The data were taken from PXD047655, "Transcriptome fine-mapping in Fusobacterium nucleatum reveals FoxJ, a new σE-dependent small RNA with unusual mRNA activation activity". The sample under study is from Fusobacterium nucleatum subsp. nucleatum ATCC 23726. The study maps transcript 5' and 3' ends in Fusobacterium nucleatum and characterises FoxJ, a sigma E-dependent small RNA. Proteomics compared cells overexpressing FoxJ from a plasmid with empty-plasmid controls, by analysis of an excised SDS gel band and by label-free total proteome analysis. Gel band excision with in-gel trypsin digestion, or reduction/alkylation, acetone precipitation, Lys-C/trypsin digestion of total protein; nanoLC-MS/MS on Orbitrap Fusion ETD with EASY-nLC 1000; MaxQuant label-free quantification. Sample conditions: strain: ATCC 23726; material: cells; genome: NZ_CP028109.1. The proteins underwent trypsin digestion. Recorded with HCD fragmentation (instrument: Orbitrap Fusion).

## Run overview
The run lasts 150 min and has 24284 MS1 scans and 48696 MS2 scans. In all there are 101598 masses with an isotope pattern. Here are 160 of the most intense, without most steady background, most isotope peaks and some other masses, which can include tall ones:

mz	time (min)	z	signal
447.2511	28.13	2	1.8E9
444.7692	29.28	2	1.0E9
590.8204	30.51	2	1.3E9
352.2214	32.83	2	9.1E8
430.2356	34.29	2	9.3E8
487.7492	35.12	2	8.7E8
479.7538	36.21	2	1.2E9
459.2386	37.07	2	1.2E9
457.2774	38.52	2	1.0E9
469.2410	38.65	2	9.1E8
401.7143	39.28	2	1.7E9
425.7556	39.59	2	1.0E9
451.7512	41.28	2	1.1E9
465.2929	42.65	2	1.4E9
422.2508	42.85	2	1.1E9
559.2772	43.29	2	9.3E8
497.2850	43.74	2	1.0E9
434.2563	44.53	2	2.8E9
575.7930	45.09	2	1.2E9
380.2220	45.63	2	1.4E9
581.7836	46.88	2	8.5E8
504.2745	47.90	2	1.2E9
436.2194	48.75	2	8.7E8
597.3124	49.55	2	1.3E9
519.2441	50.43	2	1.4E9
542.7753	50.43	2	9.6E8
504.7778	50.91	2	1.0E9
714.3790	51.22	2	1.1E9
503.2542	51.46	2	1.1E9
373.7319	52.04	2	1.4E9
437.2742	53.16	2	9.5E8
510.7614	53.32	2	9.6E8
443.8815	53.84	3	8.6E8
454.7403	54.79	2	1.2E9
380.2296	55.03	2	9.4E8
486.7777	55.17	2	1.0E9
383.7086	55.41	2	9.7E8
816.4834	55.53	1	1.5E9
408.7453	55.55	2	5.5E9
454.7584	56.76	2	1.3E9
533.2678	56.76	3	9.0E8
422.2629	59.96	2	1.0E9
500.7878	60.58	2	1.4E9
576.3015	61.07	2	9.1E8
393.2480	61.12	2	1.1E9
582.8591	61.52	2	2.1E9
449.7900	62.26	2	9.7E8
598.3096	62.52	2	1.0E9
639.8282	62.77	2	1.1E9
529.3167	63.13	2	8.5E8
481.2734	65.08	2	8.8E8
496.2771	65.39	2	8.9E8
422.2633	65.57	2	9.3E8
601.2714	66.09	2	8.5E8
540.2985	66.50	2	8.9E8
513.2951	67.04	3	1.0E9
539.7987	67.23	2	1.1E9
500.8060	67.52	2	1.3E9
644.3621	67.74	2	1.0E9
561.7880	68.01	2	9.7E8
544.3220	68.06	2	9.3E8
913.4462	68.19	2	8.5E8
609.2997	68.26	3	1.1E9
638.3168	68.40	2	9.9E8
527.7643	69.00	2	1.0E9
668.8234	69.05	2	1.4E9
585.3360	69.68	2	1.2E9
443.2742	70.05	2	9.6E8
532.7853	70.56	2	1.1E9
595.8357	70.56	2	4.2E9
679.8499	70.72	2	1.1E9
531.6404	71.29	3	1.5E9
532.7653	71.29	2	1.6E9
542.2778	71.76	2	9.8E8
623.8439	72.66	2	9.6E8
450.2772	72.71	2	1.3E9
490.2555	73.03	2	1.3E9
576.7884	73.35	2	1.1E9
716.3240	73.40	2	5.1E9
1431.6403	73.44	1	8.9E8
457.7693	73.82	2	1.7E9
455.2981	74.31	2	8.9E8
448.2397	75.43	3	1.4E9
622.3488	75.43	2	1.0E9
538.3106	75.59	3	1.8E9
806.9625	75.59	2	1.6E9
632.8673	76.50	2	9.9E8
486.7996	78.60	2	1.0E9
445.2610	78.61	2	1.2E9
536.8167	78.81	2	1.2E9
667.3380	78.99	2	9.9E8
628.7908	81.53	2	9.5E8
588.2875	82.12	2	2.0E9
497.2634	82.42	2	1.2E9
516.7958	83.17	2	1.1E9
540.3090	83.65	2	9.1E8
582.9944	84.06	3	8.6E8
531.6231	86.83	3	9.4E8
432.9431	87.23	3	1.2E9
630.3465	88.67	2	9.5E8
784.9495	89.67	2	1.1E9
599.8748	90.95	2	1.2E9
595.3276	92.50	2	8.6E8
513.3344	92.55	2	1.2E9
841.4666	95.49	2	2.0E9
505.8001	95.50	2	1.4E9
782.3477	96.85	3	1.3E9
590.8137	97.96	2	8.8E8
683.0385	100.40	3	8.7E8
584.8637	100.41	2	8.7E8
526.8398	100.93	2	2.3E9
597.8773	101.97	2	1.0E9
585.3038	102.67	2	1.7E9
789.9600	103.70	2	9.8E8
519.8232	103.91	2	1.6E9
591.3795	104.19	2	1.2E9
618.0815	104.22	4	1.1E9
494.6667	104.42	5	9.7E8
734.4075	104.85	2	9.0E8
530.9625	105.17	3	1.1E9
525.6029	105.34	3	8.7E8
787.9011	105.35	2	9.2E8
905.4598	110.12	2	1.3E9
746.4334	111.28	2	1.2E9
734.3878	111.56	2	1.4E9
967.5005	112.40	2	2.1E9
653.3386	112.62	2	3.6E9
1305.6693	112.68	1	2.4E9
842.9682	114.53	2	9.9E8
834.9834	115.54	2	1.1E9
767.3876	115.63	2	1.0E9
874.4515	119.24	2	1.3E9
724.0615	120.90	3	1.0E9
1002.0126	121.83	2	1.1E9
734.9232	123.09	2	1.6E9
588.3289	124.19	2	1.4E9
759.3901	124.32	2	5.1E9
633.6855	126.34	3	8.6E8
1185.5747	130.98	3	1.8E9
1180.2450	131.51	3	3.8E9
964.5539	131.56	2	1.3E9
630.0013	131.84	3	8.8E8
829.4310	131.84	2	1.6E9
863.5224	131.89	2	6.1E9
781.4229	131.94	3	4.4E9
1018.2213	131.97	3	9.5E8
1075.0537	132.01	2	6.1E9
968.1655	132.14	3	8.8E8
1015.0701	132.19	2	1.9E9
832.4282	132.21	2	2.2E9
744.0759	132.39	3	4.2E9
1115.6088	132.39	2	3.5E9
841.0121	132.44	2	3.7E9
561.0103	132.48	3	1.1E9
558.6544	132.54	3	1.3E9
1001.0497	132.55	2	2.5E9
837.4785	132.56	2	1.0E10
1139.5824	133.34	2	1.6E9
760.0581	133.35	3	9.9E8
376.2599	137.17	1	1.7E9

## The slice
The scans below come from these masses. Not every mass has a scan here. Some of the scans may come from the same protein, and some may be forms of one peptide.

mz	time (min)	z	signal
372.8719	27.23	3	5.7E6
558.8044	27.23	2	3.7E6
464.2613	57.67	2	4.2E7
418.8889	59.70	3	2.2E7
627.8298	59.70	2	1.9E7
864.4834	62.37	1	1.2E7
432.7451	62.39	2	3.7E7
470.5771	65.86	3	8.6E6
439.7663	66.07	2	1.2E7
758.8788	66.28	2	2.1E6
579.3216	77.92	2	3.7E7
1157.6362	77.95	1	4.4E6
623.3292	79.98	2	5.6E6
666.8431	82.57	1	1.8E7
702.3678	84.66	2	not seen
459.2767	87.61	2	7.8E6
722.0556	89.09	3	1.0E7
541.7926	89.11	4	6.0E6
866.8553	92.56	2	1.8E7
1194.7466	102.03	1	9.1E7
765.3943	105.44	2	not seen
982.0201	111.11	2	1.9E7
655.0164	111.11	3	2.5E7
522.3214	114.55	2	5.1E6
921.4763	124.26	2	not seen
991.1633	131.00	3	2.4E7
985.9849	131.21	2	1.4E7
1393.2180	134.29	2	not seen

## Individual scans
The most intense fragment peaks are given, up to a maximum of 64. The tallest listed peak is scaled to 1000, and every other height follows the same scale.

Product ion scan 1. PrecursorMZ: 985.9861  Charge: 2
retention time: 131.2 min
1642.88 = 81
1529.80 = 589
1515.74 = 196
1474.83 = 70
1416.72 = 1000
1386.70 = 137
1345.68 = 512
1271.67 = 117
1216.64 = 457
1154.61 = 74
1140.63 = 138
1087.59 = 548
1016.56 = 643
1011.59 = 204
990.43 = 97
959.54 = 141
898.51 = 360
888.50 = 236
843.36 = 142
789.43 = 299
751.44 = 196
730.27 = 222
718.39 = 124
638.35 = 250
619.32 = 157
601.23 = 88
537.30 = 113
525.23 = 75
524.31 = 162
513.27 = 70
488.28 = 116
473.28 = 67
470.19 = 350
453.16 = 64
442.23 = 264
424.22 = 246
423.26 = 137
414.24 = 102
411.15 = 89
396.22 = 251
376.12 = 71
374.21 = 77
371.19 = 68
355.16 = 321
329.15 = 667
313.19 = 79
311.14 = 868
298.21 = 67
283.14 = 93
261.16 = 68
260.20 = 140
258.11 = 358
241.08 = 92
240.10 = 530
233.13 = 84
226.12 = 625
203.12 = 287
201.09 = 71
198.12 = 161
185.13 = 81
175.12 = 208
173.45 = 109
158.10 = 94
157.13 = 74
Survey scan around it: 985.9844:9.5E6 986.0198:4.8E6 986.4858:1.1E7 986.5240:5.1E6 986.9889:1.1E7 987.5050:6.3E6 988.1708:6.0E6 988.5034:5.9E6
Candidates, best first: {"MVPQEDMEIFLNTYLK": "confident"}
Assigned peaks:
898.51  y7
203.12  a2
638.35  y5
1011.59  y8
751.44  y6
1515.74  y12
524.31  y4
260.20  y2
1140.63  y9
423.26  y3
1386.70  y11
1271.67  y10
Likely also present: EQAIIAEEAGAVAVMALER (2+, m/z 986.02): y1 175.12, b2 258.11, b3 329.15, b4 442.23, y4 488.28, y5 619.32, y6 718.39, y7 789.43, y8 888.50, y9 959.54, y10 1016.56, y11 1087.59, y12 1216.64, y13 1345.68, y14 1416.72, y15 1529.80, y16 1642.88

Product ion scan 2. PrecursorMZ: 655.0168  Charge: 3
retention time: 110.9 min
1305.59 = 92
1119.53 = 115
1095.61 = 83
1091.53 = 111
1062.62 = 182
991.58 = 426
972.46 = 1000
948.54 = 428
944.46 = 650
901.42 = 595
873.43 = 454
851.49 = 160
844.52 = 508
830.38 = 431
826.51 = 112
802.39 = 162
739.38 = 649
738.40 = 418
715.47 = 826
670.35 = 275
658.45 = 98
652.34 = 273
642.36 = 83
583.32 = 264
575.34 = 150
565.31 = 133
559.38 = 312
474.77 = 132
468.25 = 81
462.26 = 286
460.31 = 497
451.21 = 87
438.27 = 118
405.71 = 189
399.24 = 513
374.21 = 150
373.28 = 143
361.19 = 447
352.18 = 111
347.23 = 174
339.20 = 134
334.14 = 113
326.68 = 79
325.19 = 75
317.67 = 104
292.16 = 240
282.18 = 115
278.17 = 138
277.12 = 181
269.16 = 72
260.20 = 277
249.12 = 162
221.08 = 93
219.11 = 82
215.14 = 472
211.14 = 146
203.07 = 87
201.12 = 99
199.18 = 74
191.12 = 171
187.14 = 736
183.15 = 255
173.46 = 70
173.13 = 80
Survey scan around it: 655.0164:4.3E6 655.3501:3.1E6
Candidates, best first: {"RIEPSSC(cam)AAFEGVVSLLK": "confident"}
Assigned peaks:
972.46  b9
715.47  y7
187.14  y3(2+)
944.46  a9
901.42  b8
399.24  b3
844.52  y8
460.31  y4
873.43  a8
830.38  b7
991.58  y9
559.38  y5
260.20  y2
670.35  b6
652.34  b6-18
583.32  b5
292.16  b5(2+)
1062.62  y10
277.12  internal FE
191.12  b3-18(2+)
249.12  internal FE-28
802.39  a7
373.28  y3
565.31  b5-18
1119.53  b10
334.14  internal FEG
826.51  y8-18
1091.53  a10
201.12  internal SL
658.45  y6
1305.59  b12
451.21  b8(2+)
642.36  a6
219.11  internal AF
173.13  internal SL-28
326.68  b6-18(2+)

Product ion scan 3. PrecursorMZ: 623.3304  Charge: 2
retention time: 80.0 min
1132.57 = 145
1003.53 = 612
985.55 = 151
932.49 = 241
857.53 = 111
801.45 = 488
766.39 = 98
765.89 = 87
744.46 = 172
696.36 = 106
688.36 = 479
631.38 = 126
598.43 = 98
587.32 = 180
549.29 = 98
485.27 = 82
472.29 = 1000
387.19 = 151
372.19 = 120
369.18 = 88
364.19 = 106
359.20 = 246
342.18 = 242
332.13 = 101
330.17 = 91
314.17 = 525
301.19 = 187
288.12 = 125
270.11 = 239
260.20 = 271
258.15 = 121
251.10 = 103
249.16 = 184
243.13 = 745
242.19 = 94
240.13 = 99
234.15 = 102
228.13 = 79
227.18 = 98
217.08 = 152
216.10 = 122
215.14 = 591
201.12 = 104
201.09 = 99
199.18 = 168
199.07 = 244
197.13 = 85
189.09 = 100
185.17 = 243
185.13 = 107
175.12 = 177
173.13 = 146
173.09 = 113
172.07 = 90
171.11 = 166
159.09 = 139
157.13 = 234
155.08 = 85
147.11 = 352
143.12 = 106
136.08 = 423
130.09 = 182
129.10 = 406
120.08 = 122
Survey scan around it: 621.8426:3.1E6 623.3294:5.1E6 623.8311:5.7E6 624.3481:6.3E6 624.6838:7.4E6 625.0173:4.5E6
Candidates, best first: {"IEAMLTDLPSR": "confident"}
Assigned peaks:
472.29  y4
243.13  b2
1003.53  y9
215.14  a2
314.17  b3
801.45  y7
688.36  y6
359.20  y3
199.07  internal TD-18
342.18  y3-17
932.49  y8
587.32  y5
175.12  y1
217.08  internal TD
1132.57  y10
173.09  internal EA-28
332.13  internal EAM
189.09  internal TD-28
201.09  internal EA
330.17  internal LTD
Likely also present: LGSEIINSGIIK (2+, m/z 622.37): y1 147.11, b2 171.11, b3 258.15, y2 260.20, b4 387.19, y6 631.38, y7 744.46

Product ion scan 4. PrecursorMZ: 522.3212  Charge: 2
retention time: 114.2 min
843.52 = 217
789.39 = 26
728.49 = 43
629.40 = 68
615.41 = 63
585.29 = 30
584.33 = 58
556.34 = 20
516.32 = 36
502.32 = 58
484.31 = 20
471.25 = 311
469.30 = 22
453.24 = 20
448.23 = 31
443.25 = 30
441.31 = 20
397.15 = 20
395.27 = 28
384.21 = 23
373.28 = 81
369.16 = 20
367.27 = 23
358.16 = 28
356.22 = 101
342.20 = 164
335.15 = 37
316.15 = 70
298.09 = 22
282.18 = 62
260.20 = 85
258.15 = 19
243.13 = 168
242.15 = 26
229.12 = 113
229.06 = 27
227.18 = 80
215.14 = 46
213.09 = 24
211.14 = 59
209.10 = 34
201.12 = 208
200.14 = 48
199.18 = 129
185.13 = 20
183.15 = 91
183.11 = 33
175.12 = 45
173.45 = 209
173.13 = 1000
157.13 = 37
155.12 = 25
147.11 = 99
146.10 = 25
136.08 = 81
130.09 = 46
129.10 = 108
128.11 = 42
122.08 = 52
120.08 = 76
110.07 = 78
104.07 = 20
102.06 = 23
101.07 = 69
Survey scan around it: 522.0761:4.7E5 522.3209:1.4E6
Candidates, best first: {"TVDILEILK": "confident"}
Assigned peaks:
173.13  a2
471.25  internal DILE
843.52  y7
201.12  b2
243.13  internal LE
342.20  internal DIL
199.18  internal IL-28
229.12  internal DI
129.10  y1-18
356.22  internal ILE
147.11  y1
260.20  y2
373.28  y3
227.18  internal IL
316.15  b3
615.41  y5
502.32  y4
215.14  internal LE-28
130.09  y1-17
728.49  y6
183.11  b2-18
102.06  immonium E
469.30  internal ILEI
484.31  y4-18

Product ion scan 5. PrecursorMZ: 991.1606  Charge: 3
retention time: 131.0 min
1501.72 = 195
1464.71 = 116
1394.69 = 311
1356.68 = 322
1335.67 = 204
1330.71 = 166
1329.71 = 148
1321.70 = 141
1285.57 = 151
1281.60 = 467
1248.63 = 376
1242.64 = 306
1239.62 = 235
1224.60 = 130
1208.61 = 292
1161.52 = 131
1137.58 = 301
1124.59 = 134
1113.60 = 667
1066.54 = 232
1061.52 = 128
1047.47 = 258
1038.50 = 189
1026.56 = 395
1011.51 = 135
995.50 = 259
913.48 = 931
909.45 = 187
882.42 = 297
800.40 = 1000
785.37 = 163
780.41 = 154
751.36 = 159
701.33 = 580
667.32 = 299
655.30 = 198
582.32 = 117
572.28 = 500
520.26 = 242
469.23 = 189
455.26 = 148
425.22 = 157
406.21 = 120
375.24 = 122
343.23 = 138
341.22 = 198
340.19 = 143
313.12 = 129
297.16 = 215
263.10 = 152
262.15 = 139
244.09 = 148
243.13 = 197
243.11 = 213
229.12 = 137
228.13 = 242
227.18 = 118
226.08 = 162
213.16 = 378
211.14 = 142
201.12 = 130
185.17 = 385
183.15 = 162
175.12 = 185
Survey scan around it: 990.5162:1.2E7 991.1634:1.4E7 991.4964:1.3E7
Candidates, best first: {"KVFPETEETYGIIESPLEEIFNMQK": "confident"}
Assigned peaks:
1281.60  b11
1248.63  y10
1394.69  b12
667.32  y5
228.13  b4-17(2+)
520.26  y4
1335.67  y11
1038.50  y8
469.23  internal PLEE
909.45  y7
780.41  y6
455.26  b4-17
340.19  internal PLE
211.14  b2-17
1061.52  b9
375.24  b3
406.21  y3
582.32  internal PLEEI
1464.71  y12
Likely also present: VLQNPTKDDLDFDLNESLIVEFYSR (3+, m/z 990.83): y1 175.12, b2 213.16, y2 262.15, b3 341.22, y3 425.22, y4 572.28, y5 701.33, y6 800.40, y7 913.48, b9 1011.51, y8 1026.56, y9 1113.60, b10 1124.59, b11 1239.62, y10 1242.64, y11 1356.68, b13 1501.72

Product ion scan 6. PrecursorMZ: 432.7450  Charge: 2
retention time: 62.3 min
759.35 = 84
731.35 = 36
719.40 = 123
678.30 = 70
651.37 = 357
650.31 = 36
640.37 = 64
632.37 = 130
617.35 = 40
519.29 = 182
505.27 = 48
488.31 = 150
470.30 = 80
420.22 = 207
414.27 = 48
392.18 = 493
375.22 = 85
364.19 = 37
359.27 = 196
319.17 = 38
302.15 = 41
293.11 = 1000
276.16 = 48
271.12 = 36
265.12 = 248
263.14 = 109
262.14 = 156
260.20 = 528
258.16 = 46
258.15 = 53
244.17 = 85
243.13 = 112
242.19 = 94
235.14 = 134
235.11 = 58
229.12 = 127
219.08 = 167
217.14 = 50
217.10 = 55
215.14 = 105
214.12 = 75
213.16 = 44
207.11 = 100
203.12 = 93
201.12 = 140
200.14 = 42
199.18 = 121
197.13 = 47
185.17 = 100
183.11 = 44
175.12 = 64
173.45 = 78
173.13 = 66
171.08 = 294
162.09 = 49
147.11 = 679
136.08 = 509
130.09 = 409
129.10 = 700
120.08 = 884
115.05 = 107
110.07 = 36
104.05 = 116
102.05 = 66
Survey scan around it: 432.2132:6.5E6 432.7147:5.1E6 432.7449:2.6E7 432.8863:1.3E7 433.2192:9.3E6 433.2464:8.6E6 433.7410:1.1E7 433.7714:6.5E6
Candidates, best first: {"GGVYEVLK": "fairly confident"}
Assigned peaks:
129.10  y1-18
147.11  y1
260.20  y2
136.08  immonium Y
392.18  internal VYE
130.09  y1-17
651.37  y5
359.27  y3
488.31  y4
115.05  b2
242.19  y2-18
470.30  y4-18
214.12  b3
102.05  immonium E
505.27  internal YEVL

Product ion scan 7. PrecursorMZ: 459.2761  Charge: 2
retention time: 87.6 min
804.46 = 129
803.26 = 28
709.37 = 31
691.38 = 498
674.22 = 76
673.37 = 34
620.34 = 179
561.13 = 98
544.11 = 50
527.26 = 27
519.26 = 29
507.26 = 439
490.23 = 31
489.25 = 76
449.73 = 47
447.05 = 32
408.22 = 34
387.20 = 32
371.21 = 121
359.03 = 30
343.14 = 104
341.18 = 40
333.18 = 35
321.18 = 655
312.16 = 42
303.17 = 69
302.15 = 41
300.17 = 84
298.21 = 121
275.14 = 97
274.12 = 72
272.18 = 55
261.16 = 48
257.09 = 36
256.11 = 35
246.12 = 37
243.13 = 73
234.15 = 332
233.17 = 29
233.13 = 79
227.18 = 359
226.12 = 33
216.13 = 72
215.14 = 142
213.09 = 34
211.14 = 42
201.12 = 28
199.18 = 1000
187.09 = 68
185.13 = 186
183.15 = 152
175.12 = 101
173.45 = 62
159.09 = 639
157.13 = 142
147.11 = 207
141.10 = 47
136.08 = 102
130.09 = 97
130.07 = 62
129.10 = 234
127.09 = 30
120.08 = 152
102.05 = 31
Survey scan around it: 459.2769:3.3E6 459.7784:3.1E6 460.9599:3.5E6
Candidates, best first: {"LLALWSSK": "confident"}
Assigned peaks:
199.18  a2
321.18  y3
159.09  immonium W
691.38  y6
507.26  y4
227.18  b2
234.15  y2
129.10  y1-18
147.11  y1
185.13  internal LA
620.34  y5
157.13  internal LA-28
804.46  y7
371.21  internal ALW
298.21  b3
130.09  y1-17
300.17  internal LW
489.25  y4-18
274.12  internal WS
216.13  y2-18
303.17  y3-18
272.18  internal LW-28
246.12  internal WS-28
256.11  internal WS-18
673.37  y6-18
387.20  internal LWS
490.23  y4-17

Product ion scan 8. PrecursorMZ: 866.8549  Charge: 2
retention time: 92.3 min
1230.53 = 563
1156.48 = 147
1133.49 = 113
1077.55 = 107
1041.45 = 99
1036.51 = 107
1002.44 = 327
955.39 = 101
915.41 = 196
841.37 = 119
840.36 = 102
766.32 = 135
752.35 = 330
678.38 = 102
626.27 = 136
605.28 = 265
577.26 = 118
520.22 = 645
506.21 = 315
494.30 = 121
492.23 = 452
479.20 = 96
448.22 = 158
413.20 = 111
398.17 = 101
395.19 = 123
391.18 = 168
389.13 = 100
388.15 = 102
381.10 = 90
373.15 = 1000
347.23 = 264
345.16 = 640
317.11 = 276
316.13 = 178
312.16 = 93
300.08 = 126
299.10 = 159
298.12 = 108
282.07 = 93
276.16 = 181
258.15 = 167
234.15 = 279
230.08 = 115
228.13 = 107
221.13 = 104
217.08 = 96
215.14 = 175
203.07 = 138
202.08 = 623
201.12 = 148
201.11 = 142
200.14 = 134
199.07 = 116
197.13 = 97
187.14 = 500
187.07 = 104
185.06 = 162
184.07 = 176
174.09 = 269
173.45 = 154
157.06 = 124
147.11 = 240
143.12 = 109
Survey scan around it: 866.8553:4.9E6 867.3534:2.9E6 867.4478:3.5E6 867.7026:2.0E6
Candidates, best first: {"NSDADPMSYFVDDEK": "confident"}
Assigned peaks:
202.08  b2
1230.53  y10
752.35  y6
1002.44  y8
506.21  y4
317.11  b3
174.09  a2
605.28  y5
147.11  y1
915.41  y7
276.16  y2
316.13  internal PMS
184.07  b2-18
391.18  y3
258.15  y2-18
185.06  b2-17
299.10  b3-18
626.27  internal PMSYF
766.32  y13(2+)
300.08  b3-17
1133.49  y9
298.12  internal PMS-18
388.15  b4
398.17  internal SYF
389.13  internal SDAD
479.20  internal PMSY

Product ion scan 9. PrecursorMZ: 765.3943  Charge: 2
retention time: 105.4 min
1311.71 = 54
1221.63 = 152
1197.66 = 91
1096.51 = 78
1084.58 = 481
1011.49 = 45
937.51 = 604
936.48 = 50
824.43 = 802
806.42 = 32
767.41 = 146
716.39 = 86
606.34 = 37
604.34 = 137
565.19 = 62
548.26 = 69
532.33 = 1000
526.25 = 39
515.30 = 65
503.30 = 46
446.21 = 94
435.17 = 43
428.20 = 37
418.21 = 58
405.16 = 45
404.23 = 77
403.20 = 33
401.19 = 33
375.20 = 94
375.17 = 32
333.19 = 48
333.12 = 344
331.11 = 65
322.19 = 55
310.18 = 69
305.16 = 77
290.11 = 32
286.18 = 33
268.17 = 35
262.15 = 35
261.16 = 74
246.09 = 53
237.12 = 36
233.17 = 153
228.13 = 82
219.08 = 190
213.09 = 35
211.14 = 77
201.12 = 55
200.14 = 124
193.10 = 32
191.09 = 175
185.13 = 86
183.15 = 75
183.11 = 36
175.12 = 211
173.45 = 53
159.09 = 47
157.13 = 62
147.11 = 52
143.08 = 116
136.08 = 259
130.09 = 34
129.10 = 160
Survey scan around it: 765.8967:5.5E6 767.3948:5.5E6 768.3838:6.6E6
Candidates, best first: {"SMNLFLGYTVAASR": "confident"}
Assigned peaks:
824.43  y8
937.51  y9
1084.58  y10
333.12  b3
136.08  immonium Y
175.12  y1
219.08  b2
191.09  a2
233.17  internal LF-28
767.41  y7
604.34  y6
200.14  internal NL-28
143.08  internal AA
375.20  y7-18(2+)
446.21  b4
1197.66  y11
228.13  internal NL
404.23  y4
261.16  internal LF
418.21  a4
201.12  internal TV
1311.71  y12
246.09  internal MN
333.19  y3
503.30  y5
428.20  b4-18
183.11  internal TV-18
262.15  y2
806.42  y8-18

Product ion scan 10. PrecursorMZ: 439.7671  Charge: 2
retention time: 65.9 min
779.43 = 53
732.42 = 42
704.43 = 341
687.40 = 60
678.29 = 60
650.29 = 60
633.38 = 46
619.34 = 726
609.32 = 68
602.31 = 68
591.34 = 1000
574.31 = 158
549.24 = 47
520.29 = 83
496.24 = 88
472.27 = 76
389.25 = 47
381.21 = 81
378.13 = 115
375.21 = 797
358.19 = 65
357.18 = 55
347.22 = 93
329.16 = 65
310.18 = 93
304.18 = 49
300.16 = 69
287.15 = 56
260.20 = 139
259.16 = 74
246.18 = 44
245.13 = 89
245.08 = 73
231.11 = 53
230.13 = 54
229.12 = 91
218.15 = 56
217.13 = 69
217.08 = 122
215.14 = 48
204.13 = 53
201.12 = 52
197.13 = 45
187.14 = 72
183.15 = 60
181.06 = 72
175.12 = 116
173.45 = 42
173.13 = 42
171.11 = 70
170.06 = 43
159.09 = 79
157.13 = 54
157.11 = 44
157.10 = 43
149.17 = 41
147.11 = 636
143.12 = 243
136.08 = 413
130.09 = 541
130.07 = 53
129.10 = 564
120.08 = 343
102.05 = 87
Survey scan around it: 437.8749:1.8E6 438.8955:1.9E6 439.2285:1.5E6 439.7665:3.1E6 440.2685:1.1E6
Candidates, best first: {"RFAPFIK": "confident"}
Assigned peaks:
591.34  a5
375.21  b3
619.34  b5
147.11  y1
129.10  y1-18
130.09  y1-17
120.08  immonium F
704.43  a6
260.20  y2
347.22  a3
245.13  internal PF
472.27  b4
217.13  internal PF-28
602.31  b5-17
358.19  b3-17
287.15  b2-17
304.18  b2
732.42  b6
Likely also present: VGIIDAYK (2+, m/z 439.75): b2 157.10, y2 310.18, y3 381.21, y4 496.24, y5 609.32, y7 779.43

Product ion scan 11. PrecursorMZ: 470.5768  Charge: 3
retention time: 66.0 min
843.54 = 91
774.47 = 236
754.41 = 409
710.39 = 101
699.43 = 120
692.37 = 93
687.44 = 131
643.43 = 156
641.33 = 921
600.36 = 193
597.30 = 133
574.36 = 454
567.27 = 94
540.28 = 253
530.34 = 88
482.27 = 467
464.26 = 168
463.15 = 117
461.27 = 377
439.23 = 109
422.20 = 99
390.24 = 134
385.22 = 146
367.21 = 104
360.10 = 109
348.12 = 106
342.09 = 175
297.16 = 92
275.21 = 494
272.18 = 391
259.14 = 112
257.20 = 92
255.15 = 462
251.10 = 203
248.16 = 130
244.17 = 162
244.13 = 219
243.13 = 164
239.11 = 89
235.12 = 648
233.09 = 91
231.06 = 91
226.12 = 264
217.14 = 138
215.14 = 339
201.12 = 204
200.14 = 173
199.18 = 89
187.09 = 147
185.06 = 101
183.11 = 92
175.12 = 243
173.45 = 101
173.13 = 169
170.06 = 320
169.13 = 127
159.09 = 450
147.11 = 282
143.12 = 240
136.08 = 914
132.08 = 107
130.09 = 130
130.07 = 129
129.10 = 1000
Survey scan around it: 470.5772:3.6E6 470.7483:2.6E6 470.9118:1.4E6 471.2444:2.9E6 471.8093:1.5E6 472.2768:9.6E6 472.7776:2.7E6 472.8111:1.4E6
Candidates, best first: {"LEDDYSILADKK": "confident"}
Assigned peaks:
129.10  y1-18
136.08  immonium Y
275.21  y2
574.36  y5
461.27  y4
215.14  a2
147.11  y1
774.47  y7
342.09  internal EDD-18
243.13  b2
390.24  y3
687.44  y6
130.09  y1-17
360.10  internal EDD
257.20  y2-18

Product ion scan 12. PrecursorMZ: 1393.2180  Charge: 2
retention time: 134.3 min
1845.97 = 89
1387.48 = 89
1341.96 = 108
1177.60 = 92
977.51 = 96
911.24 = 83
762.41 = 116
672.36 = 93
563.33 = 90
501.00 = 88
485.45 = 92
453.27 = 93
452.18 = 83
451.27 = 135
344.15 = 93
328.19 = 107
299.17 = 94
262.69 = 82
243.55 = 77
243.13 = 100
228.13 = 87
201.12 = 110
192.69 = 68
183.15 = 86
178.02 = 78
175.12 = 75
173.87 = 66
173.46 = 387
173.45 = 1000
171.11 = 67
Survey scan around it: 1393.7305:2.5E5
Candidates, best first: no peptide assigned

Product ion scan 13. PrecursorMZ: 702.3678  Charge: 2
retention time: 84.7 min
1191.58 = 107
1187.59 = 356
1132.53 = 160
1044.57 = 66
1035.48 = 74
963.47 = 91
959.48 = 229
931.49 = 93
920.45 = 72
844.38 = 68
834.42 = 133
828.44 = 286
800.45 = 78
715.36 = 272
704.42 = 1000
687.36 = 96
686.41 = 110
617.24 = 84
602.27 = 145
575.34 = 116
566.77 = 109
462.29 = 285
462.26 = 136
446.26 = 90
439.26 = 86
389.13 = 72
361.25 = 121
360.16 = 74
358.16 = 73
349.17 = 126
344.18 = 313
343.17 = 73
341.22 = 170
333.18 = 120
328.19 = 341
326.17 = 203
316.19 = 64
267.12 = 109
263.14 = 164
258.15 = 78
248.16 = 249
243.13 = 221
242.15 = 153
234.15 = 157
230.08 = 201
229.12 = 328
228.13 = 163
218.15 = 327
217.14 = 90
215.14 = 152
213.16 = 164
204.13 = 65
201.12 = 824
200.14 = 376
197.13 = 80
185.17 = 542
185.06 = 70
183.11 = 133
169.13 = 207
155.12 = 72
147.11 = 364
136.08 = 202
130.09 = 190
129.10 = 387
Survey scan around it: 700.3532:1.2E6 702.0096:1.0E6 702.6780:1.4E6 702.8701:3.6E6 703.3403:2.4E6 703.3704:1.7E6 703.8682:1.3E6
Candidates, best first: {"VIDIESGDILDSK": "confident"}
Assigned peaks:
185.17  a2
129.10  y1-18
147.11  y1
328.19  b3
130.09  y1-17
213.16  b2
234.15  y2
462.26  y4
834.42  y8
349.17  y3
575.34  y5
1191.58  y11
963.47  y9
358.16  internal DIE
389.13  internal ESGD
Likely also present: RADVC(cam)ILMLDAK (2+, m/z 702.87): y2 218.15, y3 333.18, b3 343.17, y4 446.26, b5 602.27, b6 715.36, b7 828.44, b8 959.48, b10 1187.59

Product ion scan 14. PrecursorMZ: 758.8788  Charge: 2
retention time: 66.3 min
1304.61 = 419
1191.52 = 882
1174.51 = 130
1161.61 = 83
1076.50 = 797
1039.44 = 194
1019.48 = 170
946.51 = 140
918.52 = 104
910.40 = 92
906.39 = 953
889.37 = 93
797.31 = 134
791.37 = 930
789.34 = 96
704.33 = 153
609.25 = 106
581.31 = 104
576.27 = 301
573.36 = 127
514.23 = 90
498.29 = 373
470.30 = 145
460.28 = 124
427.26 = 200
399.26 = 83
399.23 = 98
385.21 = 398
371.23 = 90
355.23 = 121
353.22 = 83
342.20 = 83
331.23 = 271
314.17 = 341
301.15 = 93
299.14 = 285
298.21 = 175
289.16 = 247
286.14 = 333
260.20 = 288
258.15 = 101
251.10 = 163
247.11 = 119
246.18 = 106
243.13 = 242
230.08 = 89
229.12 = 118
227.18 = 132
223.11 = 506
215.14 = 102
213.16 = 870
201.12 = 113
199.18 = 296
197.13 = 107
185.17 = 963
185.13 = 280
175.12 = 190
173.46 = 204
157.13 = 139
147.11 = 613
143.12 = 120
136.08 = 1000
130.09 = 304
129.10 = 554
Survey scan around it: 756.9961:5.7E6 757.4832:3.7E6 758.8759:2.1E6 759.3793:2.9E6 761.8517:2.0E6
Candidates, best first: {"VLIDGIDSQGTENR": "fairly confident"}
Assigned peaks:
185.17  a2
906.39  y8
791.37  y7
1191.52  y11
213.16  b2
1076.50  y10
1304.61  y12
498.29  b5
286.14  internal IDG
576.27  y5
199.18  internal LI-28
289.16  y2
175.12  y1
1019.48  y9
704.33  y6
470.30  a5
227.18  internal LI
1174.51  y11-17
229.12  internal ID
201.12  internal ID-28
399.23  internal LIDG
889.37  y8-17
342.20  internal LID

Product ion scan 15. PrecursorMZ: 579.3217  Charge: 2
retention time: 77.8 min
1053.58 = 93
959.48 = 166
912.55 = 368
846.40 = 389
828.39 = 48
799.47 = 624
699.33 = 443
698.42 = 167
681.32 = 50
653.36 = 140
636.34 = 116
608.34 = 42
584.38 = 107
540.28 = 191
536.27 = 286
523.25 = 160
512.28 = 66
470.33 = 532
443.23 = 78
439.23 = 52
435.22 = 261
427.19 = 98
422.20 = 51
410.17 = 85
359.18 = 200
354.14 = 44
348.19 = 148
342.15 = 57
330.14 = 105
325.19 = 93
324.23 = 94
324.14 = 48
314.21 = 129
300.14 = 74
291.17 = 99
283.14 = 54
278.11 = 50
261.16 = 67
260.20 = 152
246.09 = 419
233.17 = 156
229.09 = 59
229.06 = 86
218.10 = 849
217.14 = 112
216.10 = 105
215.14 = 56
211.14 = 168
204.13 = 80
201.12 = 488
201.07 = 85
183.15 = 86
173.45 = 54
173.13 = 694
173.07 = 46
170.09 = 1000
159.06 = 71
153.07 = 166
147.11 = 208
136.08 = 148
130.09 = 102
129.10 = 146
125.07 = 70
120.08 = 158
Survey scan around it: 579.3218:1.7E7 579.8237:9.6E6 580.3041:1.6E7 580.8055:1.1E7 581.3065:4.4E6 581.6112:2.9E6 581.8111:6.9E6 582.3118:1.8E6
Candidates, best first: {"NMITNNPLIK": "confident"}
Assigned peaks:
218.10  a2
799.47  y7
470.33  y4
246.09  b2
912.55  y8
147.11  y1
359.18  b3
698.42  y6
260.20  y2
129.10  y1-18
584.38  y5
330.14  internal TNN
130.09  y1-17
427.19  internal TNNP
324.23  internal PLI
325.19  internal NPL
229.06  b2-17
443.23  internal ITNN
342.15  b3-17
439.23  internal NNPL
Likely also present: SLLFYTSGSGK (2+, m/z 580.30): b2 201.12, y2 204.13, y3 291.17, b3 314.21, y4 348.19, y5 435.22, y6 536.27, y7 699.33, y8 846.40, y9 959.48

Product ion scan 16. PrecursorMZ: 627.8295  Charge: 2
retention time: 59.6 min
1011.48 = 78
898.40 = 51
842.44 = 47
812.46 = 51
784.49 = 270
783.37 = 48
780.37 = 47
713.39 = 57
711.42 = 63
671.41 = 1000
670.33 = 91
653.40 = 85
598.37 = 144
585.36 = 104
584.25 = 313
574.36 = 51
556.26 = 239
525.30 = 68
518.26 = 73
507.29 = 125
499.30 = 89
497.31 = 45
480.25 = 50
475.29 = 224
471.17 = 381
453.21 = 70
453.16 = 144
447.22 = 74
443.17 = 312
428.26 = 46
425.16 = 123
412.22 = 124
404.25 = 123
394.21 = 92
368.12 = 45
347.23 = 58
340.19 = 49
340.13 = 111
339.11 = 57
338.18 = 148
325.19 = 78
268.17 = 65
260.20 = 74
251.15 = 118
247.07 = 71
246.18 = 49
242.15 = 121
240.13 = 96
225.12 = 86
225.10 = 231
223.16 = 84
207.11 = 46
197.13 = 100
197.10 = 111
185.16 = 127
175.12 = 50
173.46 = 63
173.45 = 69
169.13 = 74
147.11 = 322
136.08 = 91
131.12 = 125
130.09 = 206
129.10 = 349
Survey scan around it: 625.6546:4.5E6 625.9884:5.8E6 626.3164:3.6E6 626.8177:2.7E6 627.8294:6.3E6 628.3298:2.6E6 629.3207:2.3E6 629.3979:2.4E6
Candidates, best first: {"MDSHLPVAGSIK": "confident"}
Assigned peaks:
671.41  y7
471.17  b4
129.10  y1-18
147.11  y1
584.25  b5
443.17  a4
784.49  y8
556.26  a5
225.10  internal SH
475.29  y5
130.09  y1-17
338.18  internal SHL
453.16  b4-18
412.22  internal PVAGS
404.25  y4
251.15  internal HL
197.10  internal SH-28
340.13  internal DSH
197.13  internal PV
653.40  y7-18
223.16  internal HL-28
325.19  internal PVAG
169.13  internal PV-28
260.20  y2
247.07  b2
453.21  internal DSHL
525.30  internal PVAGSI
268.17  internal PVA
347.23  y3
574.36  y6
780.37  b7

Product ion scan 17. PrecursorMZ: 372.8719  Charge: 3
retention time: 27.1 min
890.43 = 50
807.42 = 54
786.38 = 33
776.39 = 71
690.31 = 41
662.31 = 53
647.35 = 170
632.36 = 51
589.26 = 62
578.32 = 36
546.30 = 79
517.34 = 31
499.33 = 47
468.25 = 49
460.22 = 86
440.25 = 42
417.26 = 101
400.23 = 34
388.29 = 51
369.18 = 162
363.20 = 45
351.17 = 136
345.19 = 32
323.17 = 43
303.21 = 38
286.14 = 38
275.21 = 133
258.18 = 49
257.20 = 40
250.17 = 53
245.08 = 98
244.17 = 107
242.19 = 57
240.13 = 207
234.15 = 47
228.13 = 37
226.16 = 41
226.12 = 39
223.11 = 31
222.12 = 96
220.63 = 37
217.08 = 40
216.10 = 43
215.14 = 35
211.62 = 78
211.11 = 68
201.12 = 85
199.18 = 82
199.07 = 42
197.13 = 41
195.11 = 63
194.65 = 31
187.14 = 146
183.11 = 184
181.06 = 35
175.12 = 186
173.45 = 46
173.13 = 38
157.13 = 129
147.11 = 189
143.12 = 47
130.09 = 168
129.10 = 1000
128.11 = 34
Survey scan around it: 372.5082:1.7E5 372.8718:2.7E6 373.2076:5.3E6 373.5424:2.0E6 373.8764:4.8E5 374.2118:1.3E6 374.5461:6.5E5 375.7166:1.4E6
Candidates, best first: {"ILNETENKR": "fairly confident"}
Assigned peaks:
175.12  y1
647.35  y5
417.26  y3
199.18  a2
546.30  y4
776.39  y6
890.43  y7
303.21  y2
400.23  y3-17

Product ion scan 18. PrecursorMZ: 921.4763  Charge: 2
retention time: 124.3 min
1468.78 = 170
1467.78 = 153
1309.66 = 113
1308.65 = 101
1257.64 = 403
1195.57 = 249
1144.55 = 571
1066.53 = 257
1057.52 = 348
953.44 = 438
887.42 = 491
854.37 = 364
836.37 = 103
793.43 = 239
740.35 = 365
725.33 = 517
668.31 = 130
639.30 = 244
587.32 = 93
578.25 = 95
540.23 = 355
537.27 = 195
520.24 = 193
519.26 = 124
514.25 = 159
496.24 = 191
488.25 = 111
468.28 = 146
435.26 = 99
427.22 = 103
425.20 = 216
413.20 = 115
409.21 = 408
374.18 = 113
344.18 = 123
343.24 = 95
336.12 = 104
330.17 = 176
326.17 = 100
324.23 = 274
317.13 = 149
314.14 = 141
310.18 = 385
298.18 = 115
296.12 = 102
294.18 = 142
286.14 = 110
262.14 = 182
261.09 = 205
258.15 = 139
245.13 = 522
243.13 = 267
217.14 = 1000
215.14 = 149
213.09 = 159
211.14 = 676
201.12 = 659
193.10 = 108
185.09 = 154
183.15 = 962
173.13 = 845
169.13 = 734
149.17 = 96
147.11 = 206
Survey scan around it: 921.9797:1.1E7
Candidates, best first: {"LMEPILSGIFTVDDYK via the M+1 peak": "confident"}
Assigned peaks:
217.14  a2
1144.55  y10
245.13  b2
887.42  y7
1257.64  y11
310.18  y2
740.35  y6
540.23  y4
1057.52  y9
324.23  internal PIL
639.30  y5
425.20  y3
147.11  y1
1468.78  y13 M+1
1467.78  y13
468.28  internal PILSG
258.15  internal LSG
374.18  b3

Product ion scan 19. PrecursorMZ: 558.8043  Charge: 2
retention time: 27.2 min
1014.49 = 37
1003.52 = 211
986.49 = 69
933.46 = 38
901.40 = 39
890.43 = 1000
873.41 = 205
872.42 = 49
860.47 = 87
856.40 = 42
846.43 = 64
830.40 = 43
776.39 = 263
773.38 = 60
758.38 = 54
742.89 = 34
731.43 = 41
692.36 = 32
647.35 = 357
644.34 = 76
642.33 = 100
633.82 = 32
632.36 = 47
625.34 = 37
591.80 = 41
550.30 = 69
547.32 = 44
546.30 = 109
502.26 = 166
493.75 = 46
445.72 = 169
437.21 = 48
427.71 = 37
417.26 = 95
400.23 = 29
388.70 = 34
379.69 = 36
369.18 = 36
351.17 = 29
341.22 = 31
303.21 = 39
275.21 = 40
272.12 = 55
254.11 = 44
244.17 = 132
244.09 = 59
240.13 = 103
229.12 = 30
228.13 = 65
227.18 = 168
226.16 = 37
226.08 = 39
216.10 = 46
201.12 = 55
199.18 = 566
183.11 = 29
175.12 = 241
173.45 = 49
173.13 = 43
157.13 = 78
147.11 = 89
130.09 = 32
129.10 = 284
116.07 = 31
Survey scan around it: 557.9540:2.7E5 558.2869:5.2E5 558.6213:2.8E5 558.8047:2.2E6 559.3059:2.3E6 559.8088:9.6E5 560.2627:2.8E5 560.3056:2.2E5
The same neutral mass as scan 17, in a different charge state and at about the same time. The peaks in common include that scan's y1, y2, y3, y4, y5, y6 and y7.
Candidates, best first: {"ILNETENKR": "confident"}
Assigned peaks:
890.43  y7
199.18  a2
647.35  y5
776.39  y6
175.12  y1
1003.52  y8
873.41  y7-17
445.72  y7(2+)
227.18  b2
502.26  y8(2+)
546.30  y4
417.26  y3
986.49  y8-17
228.13  internal LN
244.09  internal NE
758.38  y6-18
872.42  y7-18
437.21  y7-17(2+)
216.10  internal NE-28
493.75  y8-17(2+)
303.21  y2
226.08  internal NE-18
379.69  y6-18(2+)
388.70  y6(2+)
341.22  b3
400.23  y3-17

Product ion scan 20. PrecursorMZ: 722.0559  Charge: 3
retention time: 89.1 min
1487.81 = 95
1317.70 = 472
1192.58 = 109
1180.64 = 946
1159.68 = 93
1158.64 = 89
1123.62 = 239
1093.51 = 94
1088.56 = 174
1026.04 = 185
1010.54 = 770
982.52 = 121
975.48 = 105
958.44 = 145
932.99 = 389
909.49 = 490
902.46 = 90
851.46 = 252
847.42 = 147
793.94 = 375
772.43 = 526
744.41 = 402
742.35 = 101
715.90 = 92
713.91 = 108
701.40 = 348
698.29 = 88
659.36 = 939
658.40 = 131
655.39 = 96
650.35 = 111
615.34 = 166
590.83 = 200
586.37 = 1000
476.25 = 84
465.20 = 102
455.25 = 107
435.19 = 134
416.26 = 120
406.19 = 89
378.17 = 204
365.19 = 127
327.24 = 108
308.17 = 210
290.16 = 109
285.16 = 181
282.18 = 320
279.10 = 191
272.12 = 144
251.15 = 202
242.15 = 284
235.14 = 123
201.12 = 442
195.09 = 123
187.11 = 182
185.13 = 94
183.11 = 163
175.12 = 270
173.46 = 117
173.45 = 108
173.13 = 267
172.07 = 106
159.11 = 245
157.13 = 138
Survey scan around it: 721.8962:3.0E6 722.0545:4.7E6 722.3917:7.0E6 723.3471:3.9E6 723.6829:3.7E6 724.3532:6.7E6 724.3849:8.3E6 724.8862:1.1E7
Candidates, best first: {"ISVYDVGIHGITHADGLAVAR": "confident"}
Assigned peaks:
586.37  y6
1180.64  y12
659.36  y13(2+)
1010.54  y10
772.43  y8
909.49  y9
1317.70  y13
201.12  b2
744.41  y15(2+)
932.99  y18(2+)
793.94  y16(2+)
701.40  y7
282.18  b3-18
242.15  internal GLA
175.12  y1
173.13  a2
851.46  y17(2+)
159.11  internal SV-28
1123.62  y11
308.17  internal GIH
378.17  internal VYD
251.15  internal IH
590.83  y12(2+)
279.10  internal YD
1026.04  y20(2+)
187.11  internal SV
183.11  b2-18
272.12  internal DVG
157.13  internal LA-28
435.19  internal YDVG
365.19  internal GIHG
195.09  internal HG
982.52  y19(2+)
416.26  y4
650.35  y13-18(2+)
455.25  y9(2+)
465.20  internal SVYD
1487.81  y15
185.13  internal LA
715.90  y14(2+)

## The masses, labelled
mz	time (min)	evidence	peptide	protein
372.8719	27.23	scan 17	ILNETENKR	dsdA
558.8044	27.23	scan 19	ILNETENKR	dsdA
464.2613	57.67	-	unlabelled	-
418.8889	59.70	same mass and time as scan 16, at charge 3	MDSHLPVAGSIK	dsdA
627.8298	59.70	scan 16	MDSHLPVAGSIK	dsdA
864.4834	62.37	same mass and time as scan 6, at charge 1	GGVYEVLK	dsdA
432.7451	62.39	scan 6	GGVYEVLK	dsdA
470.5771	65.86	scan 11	LEDDYSILADKK	dsdA
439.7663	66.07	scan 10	RFAPFIK	dsdA
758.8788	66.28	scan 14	VLIDGIDSQGTENR	TIGR02687 family protein (D5RDP2)
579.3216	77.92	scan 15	NMITNNPLIK	a variant or close relative of dsdA
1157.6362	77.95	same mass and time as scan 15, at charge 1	NMITNNPLIK	a variant or close relative of dsdA
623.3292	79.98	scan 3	IEAMLTDLPSR	TIGR02687 family protein (D5RDP2)
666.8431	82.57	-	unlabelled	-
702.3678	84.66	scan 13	VIDIESGDILDSK	TIGR02687 family protein (D5RDP2)
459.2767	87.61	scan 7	LLALWSSK	TIGR02687 family protein (D5RDP2)
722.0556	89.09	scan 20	ISVYDVGIHGITHADGLAVAR	dsdA
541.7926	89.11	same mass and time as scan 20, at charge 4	ISVYDVGIHGITHADGLAVAR	dsdA
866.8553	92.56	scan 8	NSDADPMSYFVDDEK	dsdA
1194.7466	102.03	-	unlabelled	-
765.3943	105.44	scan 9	SMNLFLGYTVAASR	dsdA
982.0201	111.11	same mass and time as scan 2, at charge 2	RIEPSSC(cam)AAFEGVVSLLK	dsdA
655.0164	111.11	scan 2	RIEPSSC(cam)AAFEGVVSLLK	dsdA
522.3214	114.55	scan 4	TVDILEILK	TIGR02687 family protein (D5RDP2)
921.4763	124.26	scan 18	LMEPILSGIFTVDDYK via the M+1 peak	dsdA
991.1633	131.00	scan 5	KVFPETEETYGIIESPLEEIFNMQK	dsdA
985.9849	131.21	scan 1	MVPQEDMEIFLNTYLK	dsdA
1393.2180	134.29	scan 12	unlabelled	-

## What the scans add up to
- Scans 1, 2, 5, 6, 8, 9, 10, 11, 15, 16, 17, 18, 19 and 20: 13 peptides of Probable D-serine dehydratase (dsdA, Q8RFX6) or of its close relatives.
- Scans 3, 4, 7, 13 and 14: 5 peptides of TIGR02687 family protein (HMPREF0397_1327, D5RDP2). These scans cover residues 179-187, 432-439, 495-505, 529-542 and 811-823 of its 837 residues.